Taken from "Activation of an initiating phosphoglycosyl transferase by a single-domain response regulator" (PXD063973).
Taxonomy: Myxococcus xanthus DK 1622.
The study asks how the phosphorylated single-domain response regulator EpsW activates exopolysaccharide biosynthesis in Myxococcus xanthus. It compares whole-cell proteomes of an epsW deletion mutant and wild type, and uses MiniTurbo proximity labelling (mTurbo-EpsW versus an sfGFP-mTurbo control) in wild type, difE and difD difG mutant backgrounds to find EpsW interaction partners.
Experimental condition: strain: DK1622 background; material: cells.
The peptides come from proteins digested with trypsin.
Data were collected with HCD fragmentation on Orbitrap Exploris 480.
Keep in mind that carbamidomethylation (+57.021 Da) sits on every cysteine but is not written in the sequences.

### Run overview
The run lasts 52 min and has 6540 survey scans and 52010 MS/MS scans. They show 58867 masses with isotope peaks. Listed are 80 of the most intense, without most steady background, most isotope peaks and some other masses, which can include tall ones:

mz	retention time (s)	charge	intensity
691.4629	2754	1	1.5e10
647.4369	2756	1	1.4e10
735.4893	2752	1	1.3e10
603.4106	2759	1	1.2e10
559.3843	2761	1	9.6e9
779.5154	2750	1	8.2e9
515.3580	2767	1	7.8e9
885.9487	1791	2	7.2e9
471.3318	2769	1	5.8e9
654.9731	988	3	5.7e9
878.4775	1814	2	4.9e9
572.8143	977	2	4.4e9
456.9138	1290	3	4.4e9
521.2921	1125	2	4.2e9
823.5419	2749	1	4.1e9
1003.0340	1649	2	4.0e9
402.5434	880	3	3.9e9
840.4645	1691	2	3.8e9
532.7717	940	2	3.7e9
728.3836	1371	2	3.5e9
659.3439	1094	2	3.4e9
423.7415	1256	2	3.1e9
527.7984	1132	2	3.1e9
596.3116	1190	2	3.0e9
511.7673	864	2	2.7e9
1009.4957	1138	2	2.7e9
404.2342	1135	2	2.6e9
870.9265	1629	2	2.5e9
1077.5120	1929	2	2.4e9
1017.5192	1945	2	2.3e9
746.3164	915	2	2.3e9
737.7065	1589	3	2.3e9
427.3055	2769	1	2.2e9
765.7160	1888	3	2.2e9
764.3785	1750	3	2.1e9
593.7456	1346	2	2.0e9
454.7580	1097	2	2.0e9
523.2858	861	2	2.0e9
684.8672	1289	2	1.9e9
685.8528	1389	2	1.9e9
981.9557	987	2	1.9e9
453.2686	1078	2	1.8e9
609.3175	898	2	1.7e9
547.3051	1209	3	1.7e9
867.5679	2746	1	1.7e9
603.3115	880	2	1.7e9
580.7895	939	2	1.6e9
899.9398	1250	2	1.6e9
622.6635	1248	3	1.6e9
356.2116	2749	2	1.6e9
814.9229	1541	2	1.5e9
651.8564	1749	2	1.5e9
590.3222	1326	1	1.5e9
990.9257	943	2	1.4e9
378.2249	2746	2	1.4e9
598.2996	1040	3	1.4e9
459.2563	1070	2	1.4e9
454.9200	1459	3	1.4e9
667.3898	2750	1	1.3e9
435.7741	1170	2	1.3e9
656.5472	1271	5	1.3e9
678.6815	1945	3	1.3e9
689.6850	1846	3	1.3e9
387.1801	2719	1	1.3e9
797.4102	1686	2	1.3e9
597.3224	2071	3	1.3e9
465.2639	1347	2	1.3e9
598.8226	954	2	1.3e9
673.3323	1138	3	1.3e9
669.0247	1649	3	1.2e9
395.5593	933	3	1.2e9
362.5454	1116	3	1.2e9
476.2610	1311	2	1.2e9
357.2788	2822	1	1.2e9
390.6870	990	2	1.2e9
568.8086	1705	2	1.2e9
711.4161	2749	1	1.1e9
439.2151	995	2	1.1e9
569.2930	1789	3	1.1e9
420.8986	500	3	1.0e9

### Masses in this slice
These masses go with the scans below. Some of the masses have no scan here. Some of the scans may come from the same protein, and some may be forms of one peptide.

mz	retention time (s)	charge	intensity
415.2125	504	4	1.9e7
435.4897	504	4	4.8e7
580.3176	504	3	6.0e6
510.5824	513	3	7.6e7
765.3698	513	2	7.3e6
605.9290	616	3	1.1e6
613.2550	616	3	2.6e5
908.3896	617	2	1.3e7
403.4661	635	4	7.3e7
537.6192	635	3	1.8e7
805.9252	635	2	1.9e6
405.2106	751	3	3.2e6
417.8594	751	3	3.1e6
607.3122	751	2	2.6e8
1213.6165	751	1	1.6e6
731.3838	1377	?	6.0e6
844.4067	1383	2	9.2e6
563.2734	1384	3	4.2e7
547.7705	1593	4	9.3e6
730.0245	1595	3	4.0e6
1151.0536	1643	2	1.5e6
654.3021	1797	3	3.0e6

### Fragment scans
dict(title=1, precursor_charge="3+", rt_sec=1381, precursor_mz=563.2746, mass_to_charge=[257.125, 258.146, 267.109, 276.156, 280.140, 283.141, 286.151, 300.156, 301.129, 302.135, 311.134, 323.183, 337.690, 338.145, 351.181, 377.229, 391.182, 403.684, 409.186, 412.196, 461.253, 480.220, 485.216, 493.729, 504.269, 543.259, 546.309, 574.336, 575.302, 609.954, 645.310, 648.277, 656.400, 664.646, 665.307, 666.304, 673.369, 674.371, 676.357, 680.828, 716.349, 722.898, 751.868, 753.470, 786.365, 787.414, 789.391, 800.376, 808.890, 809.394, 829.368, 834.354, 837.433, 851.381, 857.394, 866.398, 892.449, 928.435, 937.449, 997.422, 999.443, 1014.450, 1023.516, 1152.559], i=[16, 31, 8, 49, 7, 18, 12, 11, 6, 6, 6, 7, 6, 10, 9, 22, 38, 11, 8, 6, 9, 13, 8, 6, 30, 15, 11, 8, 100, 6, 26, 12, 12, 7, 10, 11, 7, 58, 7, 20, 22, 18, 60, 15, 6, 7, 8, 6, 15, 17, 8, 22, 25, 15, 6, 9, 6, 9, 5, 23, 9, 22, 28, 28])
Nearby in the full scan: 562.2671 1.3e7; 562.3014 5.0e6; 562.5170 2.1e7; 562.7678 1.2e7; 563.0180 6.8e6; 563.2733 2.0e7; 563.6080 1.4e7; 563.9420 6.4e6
Matched peaks:
257.125 b3
258.146 y2-H2O
267.109 internal HE
276.156 y2
280.140 internal AAH
300.156 internal AID
311.134 b4-NH3
337.690 y6++
338.145 internal AHE
351.181 internal AAAH
391.182 y3
409.186 internal AAHE
504.269 y4
575.302 y5
645.310 y10++
648.277 b7-NH3
665.307 b7
674.371 y6
680.828 y11++
716.349 y12++
751.868 y13++
800.376 y14-NH3++
808.890 y14++
809.394 y14++ iso1
834.354 b8-NH3
837.433 y7
851.381 b8
997.422 b9-NH3
1014.450 b9
1023.516 y8
1152.559 y9
Possible identities:
* ANAAAHEWYVAIDEK (near certain)
Source protein: Adventurous gliding motility protein AgmX (agmX, Q1D2V2)

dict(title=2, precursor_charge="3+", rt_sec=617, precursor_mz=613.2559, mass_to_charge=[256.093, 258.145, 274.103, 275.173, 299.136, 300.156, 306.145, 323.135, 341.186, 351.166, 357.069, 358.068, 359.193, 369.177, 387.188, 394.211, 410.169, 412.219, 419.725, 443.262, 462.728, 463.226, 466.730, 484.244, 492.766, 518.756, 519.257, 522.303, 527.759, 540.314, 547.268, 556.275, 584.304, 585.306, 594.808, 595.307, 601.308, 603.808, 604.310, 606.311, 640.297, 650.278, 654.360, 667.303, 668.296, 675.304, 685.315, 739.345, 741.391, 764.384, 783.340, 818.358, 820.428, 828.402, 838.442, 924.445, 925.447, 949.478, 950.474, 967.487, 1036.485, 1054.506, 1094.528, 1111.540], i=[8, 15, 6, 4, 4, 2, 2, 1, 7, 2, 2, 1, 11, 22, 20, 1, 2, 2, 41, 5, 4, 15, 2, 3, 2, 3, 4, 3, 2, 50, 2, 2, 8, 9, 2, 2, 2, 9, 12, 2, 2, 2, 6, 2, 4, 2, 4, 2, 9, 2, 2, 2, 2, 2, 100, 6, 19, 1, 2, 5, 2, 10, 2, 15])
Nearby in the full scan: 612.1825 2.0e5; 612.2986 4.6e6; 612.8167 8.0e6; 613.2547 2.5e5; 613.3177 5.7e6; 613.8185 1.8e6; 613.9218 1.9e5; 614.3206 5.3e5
Matched peaks:
256.093 b3-H2O
274.103 b3
606.311 y6
764.384 y8
818.358 y17++
Possible identities:
* DSASESSTSEASASTDVGK + a sodium ion in place of a proton (+21.982 Da) (site open) (toss-up)
Source protein: Adventurous gliding motility protein AgmX (agmX, Q1D2V2), if the peptide is right

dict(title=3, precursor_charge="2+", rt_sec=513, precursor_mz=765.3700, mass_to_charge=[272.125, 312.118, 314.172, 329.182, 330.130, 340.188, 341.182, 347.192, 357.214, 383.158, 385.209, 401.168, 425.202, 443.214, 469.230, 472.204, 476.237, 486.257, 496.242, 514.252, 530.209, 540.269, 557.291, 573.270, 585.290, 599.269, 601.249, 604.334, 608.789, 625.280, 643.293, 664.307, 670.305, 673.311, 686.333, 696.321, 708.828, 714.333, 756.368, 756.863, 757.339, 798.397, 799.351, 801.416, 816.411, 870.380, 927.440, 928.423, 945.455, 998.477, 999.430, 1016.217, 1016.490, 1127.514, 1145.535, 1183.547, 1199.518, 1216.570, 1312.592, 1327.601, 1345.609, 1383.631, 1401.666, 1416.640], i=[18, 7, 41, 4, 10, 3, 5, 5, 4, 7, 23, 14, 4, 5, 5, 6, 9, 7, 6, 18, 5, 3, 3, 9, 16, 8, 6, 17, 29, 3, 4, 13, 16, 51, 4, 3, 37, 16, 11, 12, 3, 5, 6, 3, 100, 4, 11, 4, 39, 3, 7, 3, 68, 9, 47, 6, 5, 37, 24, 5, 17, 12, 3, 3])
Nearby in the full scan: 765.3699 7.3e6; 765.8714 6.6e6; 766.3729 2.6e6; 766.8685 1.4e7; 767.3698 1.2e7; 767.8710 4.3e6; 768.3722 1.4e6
Matched peaks:
272.125 internal AEA
312.118 internal EAE-H2O
314.172 b3
329.182 y3-H2O
330.130 internal EAE
341.182 internal PDK
347.192 y3
357.214 a4
385.209 b4
401.168 internal AEAE
476.237 y4
486.257 a5
496.242 b5-H2O
514.252 b5
557.291 a6
573.270 y10++
585.290 b6
599.269 internal PDKEE
604.334 y5
608.789 y11++
664.307 y12-H2O++
670.305 internal PDKEEA
673.311 y12++
686.333 a7
696.321 b7-H2O
708.828 y13++
714.333 b7
756.368 prec-H2O++
756.863 prec-NH3++
798.397 y7-H2O
816.411 y7
927.440 y8-H2O
928.423 y8-NH3
945.455 y8
998.477 y9-H2O
1016.490 y9
1127.514 y10-H2O
1145.535 y10
1183.547 b11
1216.570 y11
1312.592 b12
1327.601 y12-H2O
1345.609 y12
1383.631 b13
1416.640 y13
Possible identities:
* LAEAEAEPDKEEAK (near certain)
Source protein: Adventurous gliding motility protein AgmX (agmX, Q1D2V2)

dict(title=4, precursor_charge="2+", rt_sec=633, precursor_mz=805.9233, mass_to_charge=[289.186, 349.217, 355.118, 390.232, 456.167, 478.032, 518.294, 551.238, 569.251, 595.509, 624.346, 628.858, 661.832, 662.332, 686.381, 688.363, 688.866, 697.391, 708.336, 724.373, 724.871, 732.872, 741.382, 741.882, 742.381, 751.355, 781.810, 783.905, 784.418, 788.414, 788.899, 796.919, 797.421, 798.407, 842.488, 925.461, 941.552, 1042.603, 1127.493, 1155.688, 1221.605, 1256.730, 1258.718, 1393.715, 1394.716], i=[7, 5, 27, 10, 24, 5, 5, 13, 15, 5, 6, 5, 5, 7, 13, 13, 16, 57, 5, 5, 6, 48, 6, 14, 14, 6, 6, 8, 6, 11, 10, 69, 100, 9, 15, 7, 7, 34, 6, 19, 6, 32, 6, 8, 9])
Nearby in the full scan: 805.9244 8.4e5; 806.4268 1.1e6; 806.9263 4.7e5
Matched peaks:
289.186 y3
355.118 b3
390.232 y4
456.167 b4
518.294 y6
551.238 b5-H2O
569.251 b5
628.858 y13++
661.832 b13++
662.332 b13++ iso1
686.381 y8
697.391 y14++
724.373 b15-NH3++
724.871 b15-NH3++ iso1
732.872 b15++
751.355 b7-H2O
796.919 prec-H2O++
797.421 prec-NH3++
842.488 y9
925.461 b8
941.552 y10
1042.603 y11
1155.688 y12
1221.605 b12
1256.730 y13
1393.715 b14
1394.716 b14 iso1
Possible identities:
* CGHTITVRPAGATAAK (near certain)
Source protein: Adventurous gliding motility protein AgmX (agmX, Q1D2V2)

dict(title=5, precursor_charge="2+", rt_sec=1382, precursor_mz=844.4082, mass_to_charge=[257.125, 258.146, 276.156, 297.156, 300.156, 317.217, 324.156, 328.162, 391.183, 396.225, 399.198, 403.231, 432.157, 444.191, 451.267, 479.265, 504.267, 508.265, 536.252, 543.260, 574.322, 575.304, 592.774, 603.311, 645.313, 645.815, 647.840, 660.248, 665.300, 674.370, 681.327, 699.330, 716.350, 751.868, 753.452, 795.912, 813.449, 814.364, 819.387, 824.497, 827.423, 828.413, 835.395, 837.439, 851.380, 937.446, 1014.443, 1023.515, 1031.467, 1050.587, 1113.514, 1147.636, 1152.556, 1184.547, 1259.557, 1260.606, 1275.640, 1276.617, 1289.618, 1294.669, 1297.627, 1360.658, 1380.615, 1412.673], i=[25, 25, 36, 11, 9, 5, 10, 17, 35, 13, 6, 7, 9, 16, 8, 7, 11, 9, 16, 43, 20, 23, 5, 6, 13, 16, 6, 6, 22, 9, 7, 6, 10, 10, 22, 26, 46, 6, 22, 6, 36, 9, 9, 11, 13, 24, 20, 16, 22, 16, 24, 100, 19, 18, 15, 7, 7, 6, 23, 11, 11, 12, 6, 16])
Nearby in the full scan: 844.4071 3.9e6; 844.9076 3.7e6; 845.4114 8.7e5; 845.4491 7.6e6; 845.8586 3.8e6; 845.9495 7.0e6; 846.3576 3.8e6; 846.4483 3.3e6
The same neutral mass as scan 1, in a different charge state and at about the same time. Recurring here: scan 1's y5, y6, y7, y8, y9, y10++, y12++ and y13++.
Matched peaks:
257.125 b3
258.146 y2-H2O
276.156 y2
300.156 internal AID
328.162 b4
391.183 y3
399.198 b5
504.267 y4
575.304 y5
592.774 b11++
645.313 y10++
645.815 y10++ iso1
665.300 b7
674.370 y6
716.350 y12++
751.868 y13++
835.395 prec-H2O++
837.439 y7
851.380 b8
1014.443 b9
1023.515 y8
1113.514 b10
1152.556 y9
1184.547 b11
1289.618 y10
1297.627 b12
1360.658 y11
1412.673 b13
Possible identities:
* ANAAAHEWYVAIDEK (near certain)
Source protein: Adventurous gliding motility protein AgmX (agmX, Q1D2V2)

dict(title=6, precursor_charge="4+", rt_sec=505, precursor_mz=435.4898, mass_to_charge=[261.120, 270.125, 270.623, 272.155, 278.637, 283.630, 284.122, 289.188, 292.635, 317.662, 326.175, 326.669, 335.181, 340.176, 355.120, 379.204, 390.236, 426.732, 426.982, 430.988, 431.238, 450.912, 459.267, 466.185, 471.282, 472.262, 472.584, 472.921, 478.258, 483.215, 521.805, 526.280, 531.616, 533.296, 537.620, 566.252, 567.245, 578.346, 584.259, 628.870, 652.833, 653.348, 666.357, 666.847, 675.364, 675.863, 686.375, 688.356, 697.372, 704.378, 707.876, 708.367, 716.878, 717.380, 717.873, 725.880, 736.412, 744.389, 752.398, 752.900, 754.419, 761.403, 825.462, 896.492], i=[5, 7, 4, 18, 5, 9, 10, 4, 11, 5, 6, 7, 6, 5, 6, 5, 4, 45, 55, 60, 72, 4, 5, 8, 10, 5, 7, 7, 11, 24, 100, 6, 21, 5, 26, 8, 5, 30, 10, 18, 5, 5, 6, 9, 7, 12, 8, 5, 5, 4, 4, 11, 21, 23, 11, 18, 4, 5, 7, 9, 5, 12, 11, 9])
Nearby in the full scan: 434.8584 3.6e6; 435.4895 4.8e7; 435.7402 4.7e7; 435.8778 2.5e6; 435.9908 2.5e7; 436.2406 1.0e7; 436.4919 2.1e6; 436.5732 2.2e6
Against scan 4, the neutral mass is about 128.10 Da heavier. Recurring here: that scan's y3, y4, y8 and y13++. Shifted by that mass, divided by the ion's charge: that scan's b3 to 483.215 (b4 here), b4 to 584.259 (b5 here), b13++ to 725.880 (b14++ here).
Matched peaks:
283.630 b5-H2O++
284.122 b5-NH3++
289.188 y3
292.635 b5++
335.181 y8-NH3++
340.176 b6-H2O++
355.120 internal CGH
390.236 y4
430.988 prec-H2O++++
431.238 prec-NH3++++
466.185 b4-NH3
471.282 y10++
483.215 b4
521.805 y11++
531.616 b16+++
537.620 y16+++
566.252 b5-H2O
578.346 y12++
584.259 b5
628.870 y13++
666.357 b13-H2O++
666.847 b13-NH3++
675.364 b13++
686.375 y8
716.878 b14-H2O++
717.380 b14-NH3++
725.880 b14++
752.398 b15-H2O++
752.900 b15-NH3++
761.403 b15++
825.462 y9-NH3
Possible identities:
* KCGHTITVRPAGATAAK (near certain)
Source protein: Adventurous gliding motility protein AgmX (agmX, Q1D2V2)

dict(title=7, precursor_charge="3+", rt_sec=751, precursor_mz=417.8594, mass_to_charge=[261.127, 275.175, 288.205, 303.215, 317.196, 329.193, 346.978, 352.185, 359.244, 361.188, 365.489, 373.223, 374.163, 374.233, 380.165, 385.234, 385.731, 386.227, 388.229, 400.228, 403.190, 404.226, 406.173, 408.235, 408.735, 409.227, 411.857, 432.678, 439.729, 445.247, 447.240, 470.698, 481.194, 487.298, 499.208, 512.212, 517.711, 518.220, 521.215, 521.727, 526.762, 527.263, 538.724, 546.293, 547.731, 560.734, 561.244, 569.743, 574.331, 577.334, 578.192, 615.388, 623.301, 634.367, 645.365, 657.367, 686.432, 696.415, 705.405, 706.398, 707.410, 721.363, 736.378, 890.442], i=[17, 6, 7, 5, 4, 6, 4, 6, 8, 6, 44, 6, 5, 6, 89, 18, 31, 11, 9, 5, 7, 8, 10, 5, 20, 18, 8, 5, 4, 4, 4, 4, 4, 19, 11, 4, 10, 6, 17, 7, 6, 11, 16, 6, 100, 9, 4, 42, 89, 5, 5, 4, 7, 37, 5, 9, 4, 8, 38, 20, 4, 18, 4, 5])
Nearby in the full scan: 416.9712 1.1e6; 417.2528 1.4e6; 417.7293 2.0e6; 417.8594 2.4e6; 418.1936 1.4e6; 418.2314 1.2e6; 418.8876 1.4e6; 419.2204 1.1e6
Matched peaks:
317.196 y3
380.165 y11+++
388.229 y4
406.173 y8++
411.857 prec-H2O+++
470.698 y9++
512.212 y10-H2O++
521.215 y10++
560.734 y11-H2O++
569.743 y11++
Possible identities:
* IPTEAANEAAAR and a calcium ion in place of two protons (+37.947 Da), position not fixed by the fragments (toss-up)
Source protein: Adventurous gliding motility protein AgmX (agmX, Q1D2V2), if the peptide is right

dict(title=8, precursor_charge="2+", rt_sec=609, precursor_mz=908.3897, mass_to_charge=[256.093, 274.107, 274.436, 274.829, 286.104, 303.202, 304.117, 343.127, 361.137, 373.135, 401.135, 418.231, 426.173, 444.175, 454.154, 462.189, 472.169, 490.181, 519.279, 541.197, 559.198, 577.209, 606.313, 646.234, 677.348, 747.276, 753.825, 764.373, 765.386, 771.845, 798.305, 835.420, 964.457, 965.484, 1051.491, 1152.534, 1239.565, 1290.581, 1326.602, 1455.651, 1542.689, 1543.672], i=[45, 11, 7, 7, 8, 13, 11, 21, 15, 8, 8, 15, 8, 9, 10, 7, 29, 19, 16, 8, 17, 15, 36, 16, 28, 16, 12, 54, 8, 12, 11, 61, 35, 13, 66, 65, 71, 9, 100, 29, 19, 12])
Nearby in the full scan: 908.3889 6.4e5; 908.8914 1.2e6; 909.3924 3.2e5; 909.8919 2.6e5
Matched peaks:
256.093 b3-H2O
274.107 b3
286.104 internal SES-H2O
303.202 y3
304.117 internal SES
343.127 b4-H2O
361.137 b4
418.231 y4
472.169 b5-H2O
490.181 b5
519.279 y5
559.198 b6-H2O
577.209 b6
606.313 y6
646.234 b7-H2O
677.348 y7
747.276 b8-H2O
764.373 y8
771.845 y16++
835.420 y9
964.457 y10
1051.491 y11
1152.534 y12
1239.565 y13
1326.602 y14
1455.651 y15
1542.689 y16
Possible identities:
* DSASESSTSEASASTDVGK (near certain)
Source protein: Adventurous gliding motility protein AgmX (agmX, Q1D2V2)

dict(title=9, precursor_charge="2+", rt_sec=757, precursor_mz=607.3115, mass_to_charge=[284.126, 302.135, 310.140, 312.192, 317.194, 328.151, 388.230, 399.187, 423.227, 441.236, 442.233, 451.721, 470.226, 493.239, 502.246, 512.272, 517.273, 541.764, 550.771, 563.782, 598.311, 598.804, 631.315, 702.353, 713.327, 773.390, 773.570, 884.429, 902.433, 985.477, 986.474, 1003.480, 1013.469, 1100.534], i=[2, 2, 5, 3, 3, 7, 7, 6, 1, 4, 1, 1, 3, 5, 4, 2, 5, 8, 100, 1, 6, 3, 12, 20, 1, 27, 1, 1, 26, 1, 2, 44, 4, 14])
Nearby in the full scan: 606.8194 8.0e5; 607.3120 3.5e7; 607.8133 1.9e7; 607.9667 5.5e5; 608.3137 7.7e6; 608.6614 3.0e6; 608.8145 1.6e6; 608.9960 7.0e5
Matched peaks:
284.126 internal TEA-H2O
302.135 internal TEA
310.140 internal PTE-H2O
312.192 b3
317.194 y3
328.151 internal PTE
388.230 y4
399.187 internal PTEA
423.227 b4-H2O
441.236 b4
451.721 y9++
470.226 internal PTEAA
493.239 y10-H2O++
502.246 y10++
512.272 b5
517.273 y5
541.764 y11-H2O++
550.771 y11++
598.311 prec-H2O++
598.804 prec-NH3++
631.315 y6
702.353 y7
773.390 y8
884.429 y9-H2O
902.433 y9
985.477 y10-H2O
986.474 y10-H2O iso1
1003.480 y10
1100.534 y11
Possible identities:
* IPTEAANEAAAR (near certain)
Source protein: Adventurous gliding motility protein AgmX (agmX, Q1D2V2)

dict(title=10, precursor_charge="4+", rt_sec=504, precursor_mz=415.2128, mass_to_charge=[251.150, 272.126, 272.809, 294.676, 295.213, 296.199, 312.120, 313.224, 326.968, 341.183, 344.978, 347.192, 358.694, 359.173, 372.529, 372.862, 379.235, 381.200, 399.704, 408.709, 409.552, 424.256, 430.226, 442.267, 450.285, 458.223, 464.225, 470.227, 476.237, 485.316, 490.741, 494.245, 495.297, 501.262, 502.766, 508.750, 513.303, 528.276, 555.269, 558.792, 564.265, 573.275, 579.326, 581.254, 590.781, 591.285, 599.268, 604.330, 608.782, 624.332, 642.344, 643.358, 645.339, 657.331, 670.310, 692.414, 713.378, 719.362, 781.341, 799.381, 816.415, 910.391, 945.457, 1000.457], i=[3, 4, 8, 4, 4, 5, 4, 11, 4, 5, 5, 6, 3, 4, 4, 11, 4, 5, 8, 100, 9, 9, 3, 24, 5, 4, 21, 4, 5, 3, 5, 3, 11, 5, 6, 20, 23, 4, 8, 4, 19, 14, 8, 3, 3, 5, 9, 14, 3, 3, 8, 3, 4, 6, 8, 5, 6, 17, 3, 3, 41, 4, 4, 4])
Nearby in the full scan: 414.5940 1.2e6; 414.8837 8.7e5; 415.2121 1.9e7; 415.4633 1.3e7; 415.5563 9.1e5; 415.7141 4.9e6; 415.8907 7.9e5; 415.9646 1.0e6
Relative to scan 3, this peptide measures about 128.10 Da heavier. Shared peaks include that scan's y3, y4, y5, y7, y8, y10++ and y11++. Shifted by that mass: scan 3's b3 to 442.267 (b4 here), b4 to 513.303 (b5 here), b5 to 642.344 (b6 here), b6 to 713.378 (b7 here).
Matched peaks:
272.126 internal AEA
272.809 y7+++
295.213 b3-H2O
296.199 b3-NH3
313.224 b3
341.183 internal PDK
347.192 y3
399.704 y7-H2O++
408.709 y7++
424.256 b4-H2O
442.267 b4
458.223 y4-H2O
464.225 y8-H2O++
470.227 internal EPDK
476.237 y4
495.297 b5-H2O
508.750 y9++
513.303 b5
564.265 y10-H2O++
573.275 y10++
599.268 internal PDKEE
604.330 y5
608.782 y11++
624.332 b6-H2O
642.344 b6
670.310 internal PDKEEA
713.378 b7
719.362 y6
799.381 y7-NH3
816.415 y7
945.457 y8
Possible identities:
* KLAEAEAEPDKEEAK (near certain)
Source protein: Adventurous gliding motility protein AgmX (agmX, Q1D2V2)

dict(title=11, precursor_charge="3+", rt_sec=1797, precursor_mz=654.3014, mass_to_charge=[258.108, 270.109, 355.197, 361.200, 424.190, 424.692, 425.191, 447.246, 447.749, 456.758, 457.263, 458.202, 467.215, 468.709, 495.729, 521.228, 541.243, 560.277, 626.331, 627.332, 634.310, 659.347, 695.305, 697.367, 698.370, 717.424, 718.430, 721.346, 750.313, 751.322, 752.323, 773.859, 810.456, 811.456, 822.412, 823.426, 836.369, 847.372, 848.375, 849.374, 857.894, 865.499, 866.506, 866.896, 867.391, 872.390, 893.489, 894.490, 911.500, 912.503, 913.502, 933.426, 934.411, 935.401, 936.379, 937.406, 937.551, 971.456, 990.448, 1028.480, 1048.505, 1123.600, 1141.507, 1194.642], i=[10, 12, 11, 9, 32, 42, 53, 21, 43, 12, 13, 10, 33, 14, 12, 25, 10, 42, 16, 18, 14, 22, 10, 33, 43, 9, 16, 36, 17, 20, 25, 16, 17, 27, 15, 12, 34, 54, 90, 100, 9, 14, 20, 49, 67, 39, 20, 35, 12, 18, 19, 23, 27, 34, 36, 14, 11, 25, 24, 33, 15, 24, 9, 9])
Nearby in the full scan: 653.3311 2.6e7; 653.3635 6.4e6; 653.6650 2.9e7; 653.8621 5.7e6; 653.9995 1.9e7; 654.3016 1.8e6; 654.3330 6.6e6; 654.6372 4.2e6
Matched peaks:
270.109 internal GPD
361.200 y2
458.202 internal DRGE
467.215 y7++
495.729 y8++
521.228 y3
634.310 y4
721.346 y5
773.859 y13++
836.369 y6
857.894 y14-H2O++
866.896 y14++
867.391 y14++ iso1
872.390 b7
933.426 y7
971.456 b8
990.448 y8
1028.480 b9
Possible identities:
* DLWDRGEVGPDSLCWR (near certain)
Source protein: Adventurous gliding motility protein AgmX (agmX, Q1D2V2)
Further peaks fit a co-eluting peptide: HVFELALTLSPGSAECAR (3+), giving b5 626.331, b6 697.367, b7 810.456, y8 847.372, b8 911.500, y9 934.411

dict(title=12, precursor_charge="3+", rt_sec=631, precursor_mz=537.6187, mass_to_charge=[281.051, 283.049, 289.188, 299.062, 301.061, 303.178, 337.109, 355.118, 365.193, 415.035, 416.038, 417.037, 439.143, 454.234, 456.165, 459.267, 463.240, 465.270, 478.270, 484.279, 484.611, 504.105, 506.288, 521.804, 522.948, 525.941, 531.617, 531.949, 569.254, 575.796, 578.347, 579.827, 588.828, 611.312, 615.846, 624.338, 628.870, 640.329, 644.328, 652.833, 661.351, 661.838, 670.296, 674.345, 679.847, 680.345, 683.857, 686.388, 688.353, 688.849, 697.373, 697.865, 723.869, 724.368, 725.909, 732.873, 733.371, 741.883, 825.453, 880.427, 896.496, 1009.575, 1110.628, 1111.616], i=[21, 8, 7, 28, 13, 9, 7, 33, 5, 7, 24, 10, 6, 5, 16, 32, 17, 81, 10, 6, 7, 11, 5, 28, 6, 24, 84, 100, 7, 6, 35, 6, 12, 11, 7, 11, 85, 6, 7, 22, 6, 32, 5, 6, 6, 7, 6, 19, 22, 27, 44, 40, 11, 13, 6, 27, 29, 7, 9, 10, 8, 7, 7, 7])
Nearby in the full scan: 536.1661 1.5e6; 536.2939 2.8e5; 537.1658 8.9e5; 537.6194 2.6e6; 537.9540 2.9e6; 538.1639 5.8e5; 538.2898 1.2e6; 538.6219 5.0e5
The same neutral mass as scan 4, at another charge and at about the same time. The peaks in common include that scan's b3, b4, b5, b13++, b15++, y3, y8 and y13++.
Matched peaks:
289.188 y3
337.109 b3-H2O
355.118 b3
454.234 b8-H2O++
456.165 b4
463.240 b8++
465.270 y14+++
484.279 y15+++
484.611 y15+++ iso1
521.804 y11++
531.617 prec-H2O+++
531.949 prec-NH3+++
569.254 b5
575.796 b11++
578.347 y12++
611.312 b12++
628.870 y13++
652.833 b13-H2O++
661.838 b13++
670.296 b6
686.388 y8
688.353 b14-H2O++
688.849 b14-NH3++
723.869 b15-H2O++
724.368 b15-NH3++
725.909 y15++
732.873 b15++
733.371 b15++ iso1
825.453 y9-NH3
Possible identities:
* CGHTITVRPAGATAAK (near certain)
Source protein: Adventurous gliding motility protein AgmX (agmX, Q1D2V2)

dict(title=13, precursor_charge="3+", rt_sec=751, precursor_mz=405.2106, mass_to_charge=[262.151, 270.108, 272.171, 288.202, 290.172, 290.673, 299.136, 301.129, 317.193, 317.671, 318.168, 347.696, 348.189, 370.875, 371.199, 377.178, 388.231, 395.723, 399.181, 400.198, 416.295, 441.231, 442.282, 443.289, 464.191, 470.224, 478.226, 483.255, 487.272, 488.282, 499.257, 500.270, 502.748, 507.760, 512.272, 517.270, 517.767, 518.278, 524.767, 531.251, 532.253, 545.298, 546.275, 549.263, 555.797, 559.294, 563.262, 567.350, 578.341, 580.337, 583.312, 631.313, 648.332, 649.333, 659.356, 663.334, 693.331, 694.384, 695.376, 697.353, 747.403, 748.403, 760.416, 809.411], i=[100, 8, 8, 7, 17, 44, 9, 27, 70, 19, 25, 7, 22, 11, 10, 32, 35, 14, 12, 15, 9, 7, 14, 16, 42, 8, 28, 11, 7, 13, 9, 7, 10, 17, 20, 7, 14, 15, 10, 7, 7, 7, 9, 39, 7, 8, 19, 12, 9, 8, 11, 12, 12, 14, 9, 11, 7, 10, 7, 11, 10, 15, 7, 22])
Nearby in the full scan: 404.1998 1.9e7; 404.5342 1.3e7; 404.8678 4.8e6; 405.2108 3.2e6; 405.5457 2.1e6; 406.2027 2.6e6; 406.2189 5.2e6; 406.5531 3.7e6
The same neutral mass as scan 9, in a different charge state and at about the same time. Shared peaks include that scan's b4, b5, y3, y4, y5 and y6.
Matched peaks:
317.193 y3
371.199 y4-NH3
388.231 y4
441.231 b4
499.257 y5-H2O
512.272 b5
517.270 y5
583.312 b6
631.313 y6
697.353 b7
Possible identities:
* IPTEAANEAAAR (near certain)
Source protein: Adventurous gliding motility protein AgmX (agmX, Q1D2V2)

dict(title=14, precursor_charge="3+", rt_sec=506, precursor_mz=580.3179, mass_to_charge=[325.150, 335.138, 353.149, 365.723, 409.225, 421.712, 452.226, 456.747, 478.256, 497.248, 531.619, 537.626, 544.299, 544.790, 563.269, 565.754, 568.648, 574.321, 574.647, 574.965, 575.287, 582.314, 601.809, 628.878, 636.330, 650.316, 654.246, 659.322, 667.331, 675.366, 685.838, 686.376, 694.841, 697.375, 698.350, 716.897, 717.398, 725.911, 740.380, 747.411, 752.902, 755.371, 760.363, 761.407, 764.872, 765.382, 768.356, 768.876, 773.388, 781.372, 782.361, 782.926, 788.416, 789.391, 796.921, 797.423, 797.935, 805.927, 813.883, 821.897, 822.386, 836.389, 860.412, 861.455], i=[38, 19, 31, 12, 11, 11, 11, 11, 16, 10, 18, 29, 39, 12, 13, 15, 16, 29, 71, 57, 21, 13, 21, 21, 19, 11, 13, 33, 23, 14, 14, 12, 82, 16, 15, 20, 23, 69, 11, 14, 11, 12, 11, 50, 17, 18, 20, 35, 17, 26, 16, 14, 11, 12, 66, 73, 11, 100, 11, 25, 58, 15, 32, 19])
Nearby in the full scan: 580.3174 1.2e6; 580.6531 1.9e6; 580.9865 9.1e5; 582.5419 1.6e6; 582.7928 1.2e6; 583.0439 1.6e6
The same neutral mass as scan 6, at another charge and at about the same time. The peaks in common include scan 6's b13++, b15++, y8 and y13++.
Matched peaks:
574.321 prec-H2O+++
574.647 prec-NH3+++
628.878 y13++
675.366 b13++
686.376 y8
716.897 y15-H2O++
717.398 y15-NH3++
725.911 y15++
752.902 b15-NH3++
761.407 b15++
781.372 b7-NH3
788.416 b16-NH3++
796.921 b16++
797.423 y16-NH3++
805.927 y16++
Possible identities:
* KCGHTITVRPAGATAAK (very likely)
Source protein: Adventurous gliding motility protein AgmX (agmX, Q1D2V2)

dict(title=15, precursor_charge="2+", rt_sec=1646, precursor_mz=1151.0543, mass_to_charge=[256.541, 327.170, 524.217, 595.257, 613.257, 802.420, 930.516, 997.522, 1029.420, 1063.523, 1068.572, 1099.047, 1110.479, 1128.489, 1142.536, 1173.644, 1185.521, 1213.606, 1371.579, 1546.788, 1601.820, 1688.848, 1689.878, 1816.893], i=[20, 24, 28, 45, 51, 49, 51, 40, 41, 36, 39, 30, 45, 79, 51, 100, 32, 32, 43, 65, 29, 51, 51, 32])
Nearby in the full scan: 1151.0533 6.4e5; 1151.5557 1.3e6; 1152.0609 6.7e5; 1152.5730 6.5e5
Matched peaks:
524.217 b7-H2O
595.257 b8-H2O
613.257 b8
802.420 y9
930.516 y10
1029.420 b12
1110.479 b13-H2O
1128.489 b13
1142.536 prec-NH3++
1173.644 y12
1185.521 b14
1371.579 b15
1601.820 y16
1688.848 y17
1816.893 y19
Possible identities:
* GDSGPAGASEEAVGWKPSAASVLAS (very likely)
Source protein: Adventurous gliding motility protein AgmX (agmX, Q1D2V2)

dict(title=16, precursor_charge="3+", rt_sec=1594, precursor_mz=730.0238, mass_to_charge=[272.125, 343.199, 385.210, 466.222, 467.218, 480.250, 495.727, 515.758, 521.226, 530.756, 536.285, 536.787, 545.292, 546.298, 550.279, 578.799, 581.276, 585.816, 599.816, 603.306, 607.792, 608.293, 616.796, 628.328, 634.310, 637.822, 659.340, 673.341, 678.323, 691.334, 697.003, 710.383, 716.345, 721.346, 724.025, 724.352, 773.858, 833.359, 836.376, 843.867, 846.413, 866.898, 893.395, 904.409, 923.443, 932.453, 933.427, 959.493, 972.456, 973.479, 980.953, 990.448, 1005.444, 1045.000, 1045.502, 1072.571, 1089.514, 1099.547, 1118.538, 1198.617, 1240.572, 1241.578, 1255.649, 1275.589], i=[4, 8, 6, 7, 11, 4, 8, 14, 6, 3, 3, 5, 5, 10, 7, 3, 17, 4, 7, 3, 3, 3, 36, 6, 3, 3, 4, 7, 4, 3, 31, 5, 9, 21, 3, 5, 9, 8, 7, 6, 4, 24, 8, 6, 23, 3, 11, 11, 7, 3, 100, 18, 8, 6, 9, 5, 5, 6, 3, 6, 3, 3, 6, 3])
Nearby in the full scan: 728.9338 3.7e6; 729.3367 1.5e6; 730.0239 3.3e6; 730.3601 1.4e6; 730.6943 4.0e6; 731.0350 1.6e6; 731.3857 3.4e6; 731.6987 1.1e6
Relative to scan 11, the neutral mass is about 227.17 Da heavier. Recurring here: that scan's y5, y6, y7, y7++, y8, y8++, y13++ and y14++. Moved by the same mass: scan 11's b7 to 1099.547 (b9 here), b8 to 1198.617 (b10 here), b9 to 1255.649 (b11 here).
Matched peaks:
343.199 b3
467.218 y7++
495.727 y8++
521.226 y3
550.279 b9++
599.816 b10++
628.328 b11++
634.310 y4
697.003 y17+++
716.345 y12++
721.346 y5
724.025 prec-H2O+++
724.352 prec-NH3+++
773.858 y13++
836.376 y6
866.898 y14++
923.443 y15++
933.427 y7
980.953 y16++
990.448 y8
1045.000 y17++
1045.502 y17++ iso1
1089.514 y9
1099.547 b9
1198.617 b10
1255.649 b11
1275.589 y11
Possible identities:
* VKDLWDRGEVGPDSLCWR (near certain)
Source protein: Adventurous gliding motility protein AgmX (agmX, Q1D2V2)

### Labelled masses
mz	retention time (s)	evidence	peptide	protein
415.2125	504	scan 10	KLAEAEAEPDKEEAK	agmX
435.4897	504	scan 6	KCGHTITVRPAGATAAK	agmX
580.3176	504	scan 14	KCGHTITVRPAGATAAK	agmX
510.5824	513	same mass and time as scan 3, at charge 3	LAEAEAEPDKEEAK	agmX
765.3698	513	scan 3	LAEAEAEPDKEEAK	agmX
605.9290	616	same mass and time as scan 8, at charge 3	DSASESSTSEASASTDVGK	agmX
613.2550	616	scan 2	DSASESSTSEASASTDVGK and a sodium ion in place of a proton (+21.982 Da), position not fixed by the fragments (only a guess)	agmX, if the peptide is right
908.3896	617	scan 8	DSASESSTSEASASTDVGK	agmX
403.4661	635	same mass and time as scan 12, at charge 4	CGHTITVRPAGATAAK	agmX
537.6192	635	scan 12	CGHTITVRPAGATAAK	agmX
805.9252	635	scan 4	CGHTITVRPAGATAAK	agmX
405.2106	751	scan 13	IPTEAANEAAAR	agmX
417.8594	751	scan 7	IPTEAANEAAAR with a calcium ion in place of two protons (+37.947 Da) (unlocalised) (only a guess)	agmX, if the peptide is right
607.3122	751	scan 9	IPTEAANEAAAR	agmX
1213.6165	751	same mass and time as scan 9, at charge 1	IPTEAANEAAAR	agmX
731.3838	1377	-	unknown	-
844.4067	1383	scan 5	ANAAAHEWYVAIDEK	agmX
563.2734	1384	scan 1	ANAAAHEWYVAIDEK	agmX
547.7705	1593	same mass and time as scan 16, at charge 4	VKDLWDRGEVGPDSLCWR	agmX
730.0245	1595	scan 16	VKDLWDRGEVGPDSLCWR	agmX
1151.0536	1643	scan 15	GDSGPAGASEEAVGWKPSAASVLAS	agmX
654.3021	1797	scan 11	DLWDRGEVGPDSLCWR	agmX

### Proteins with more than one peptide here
- Scans 1, 3, 4, 5, 6, 8, 9, 10, 11, 12, 13, 14, 15 and 16: 10 peptides of Adventurous gliding motility protein AgmX (agmX, Q1D2V2). These scans cover residues 30-65, 110-121, 130-159, 169-186 and 244-268 of its 674 residues. Scans 2 and 7 may belong here too.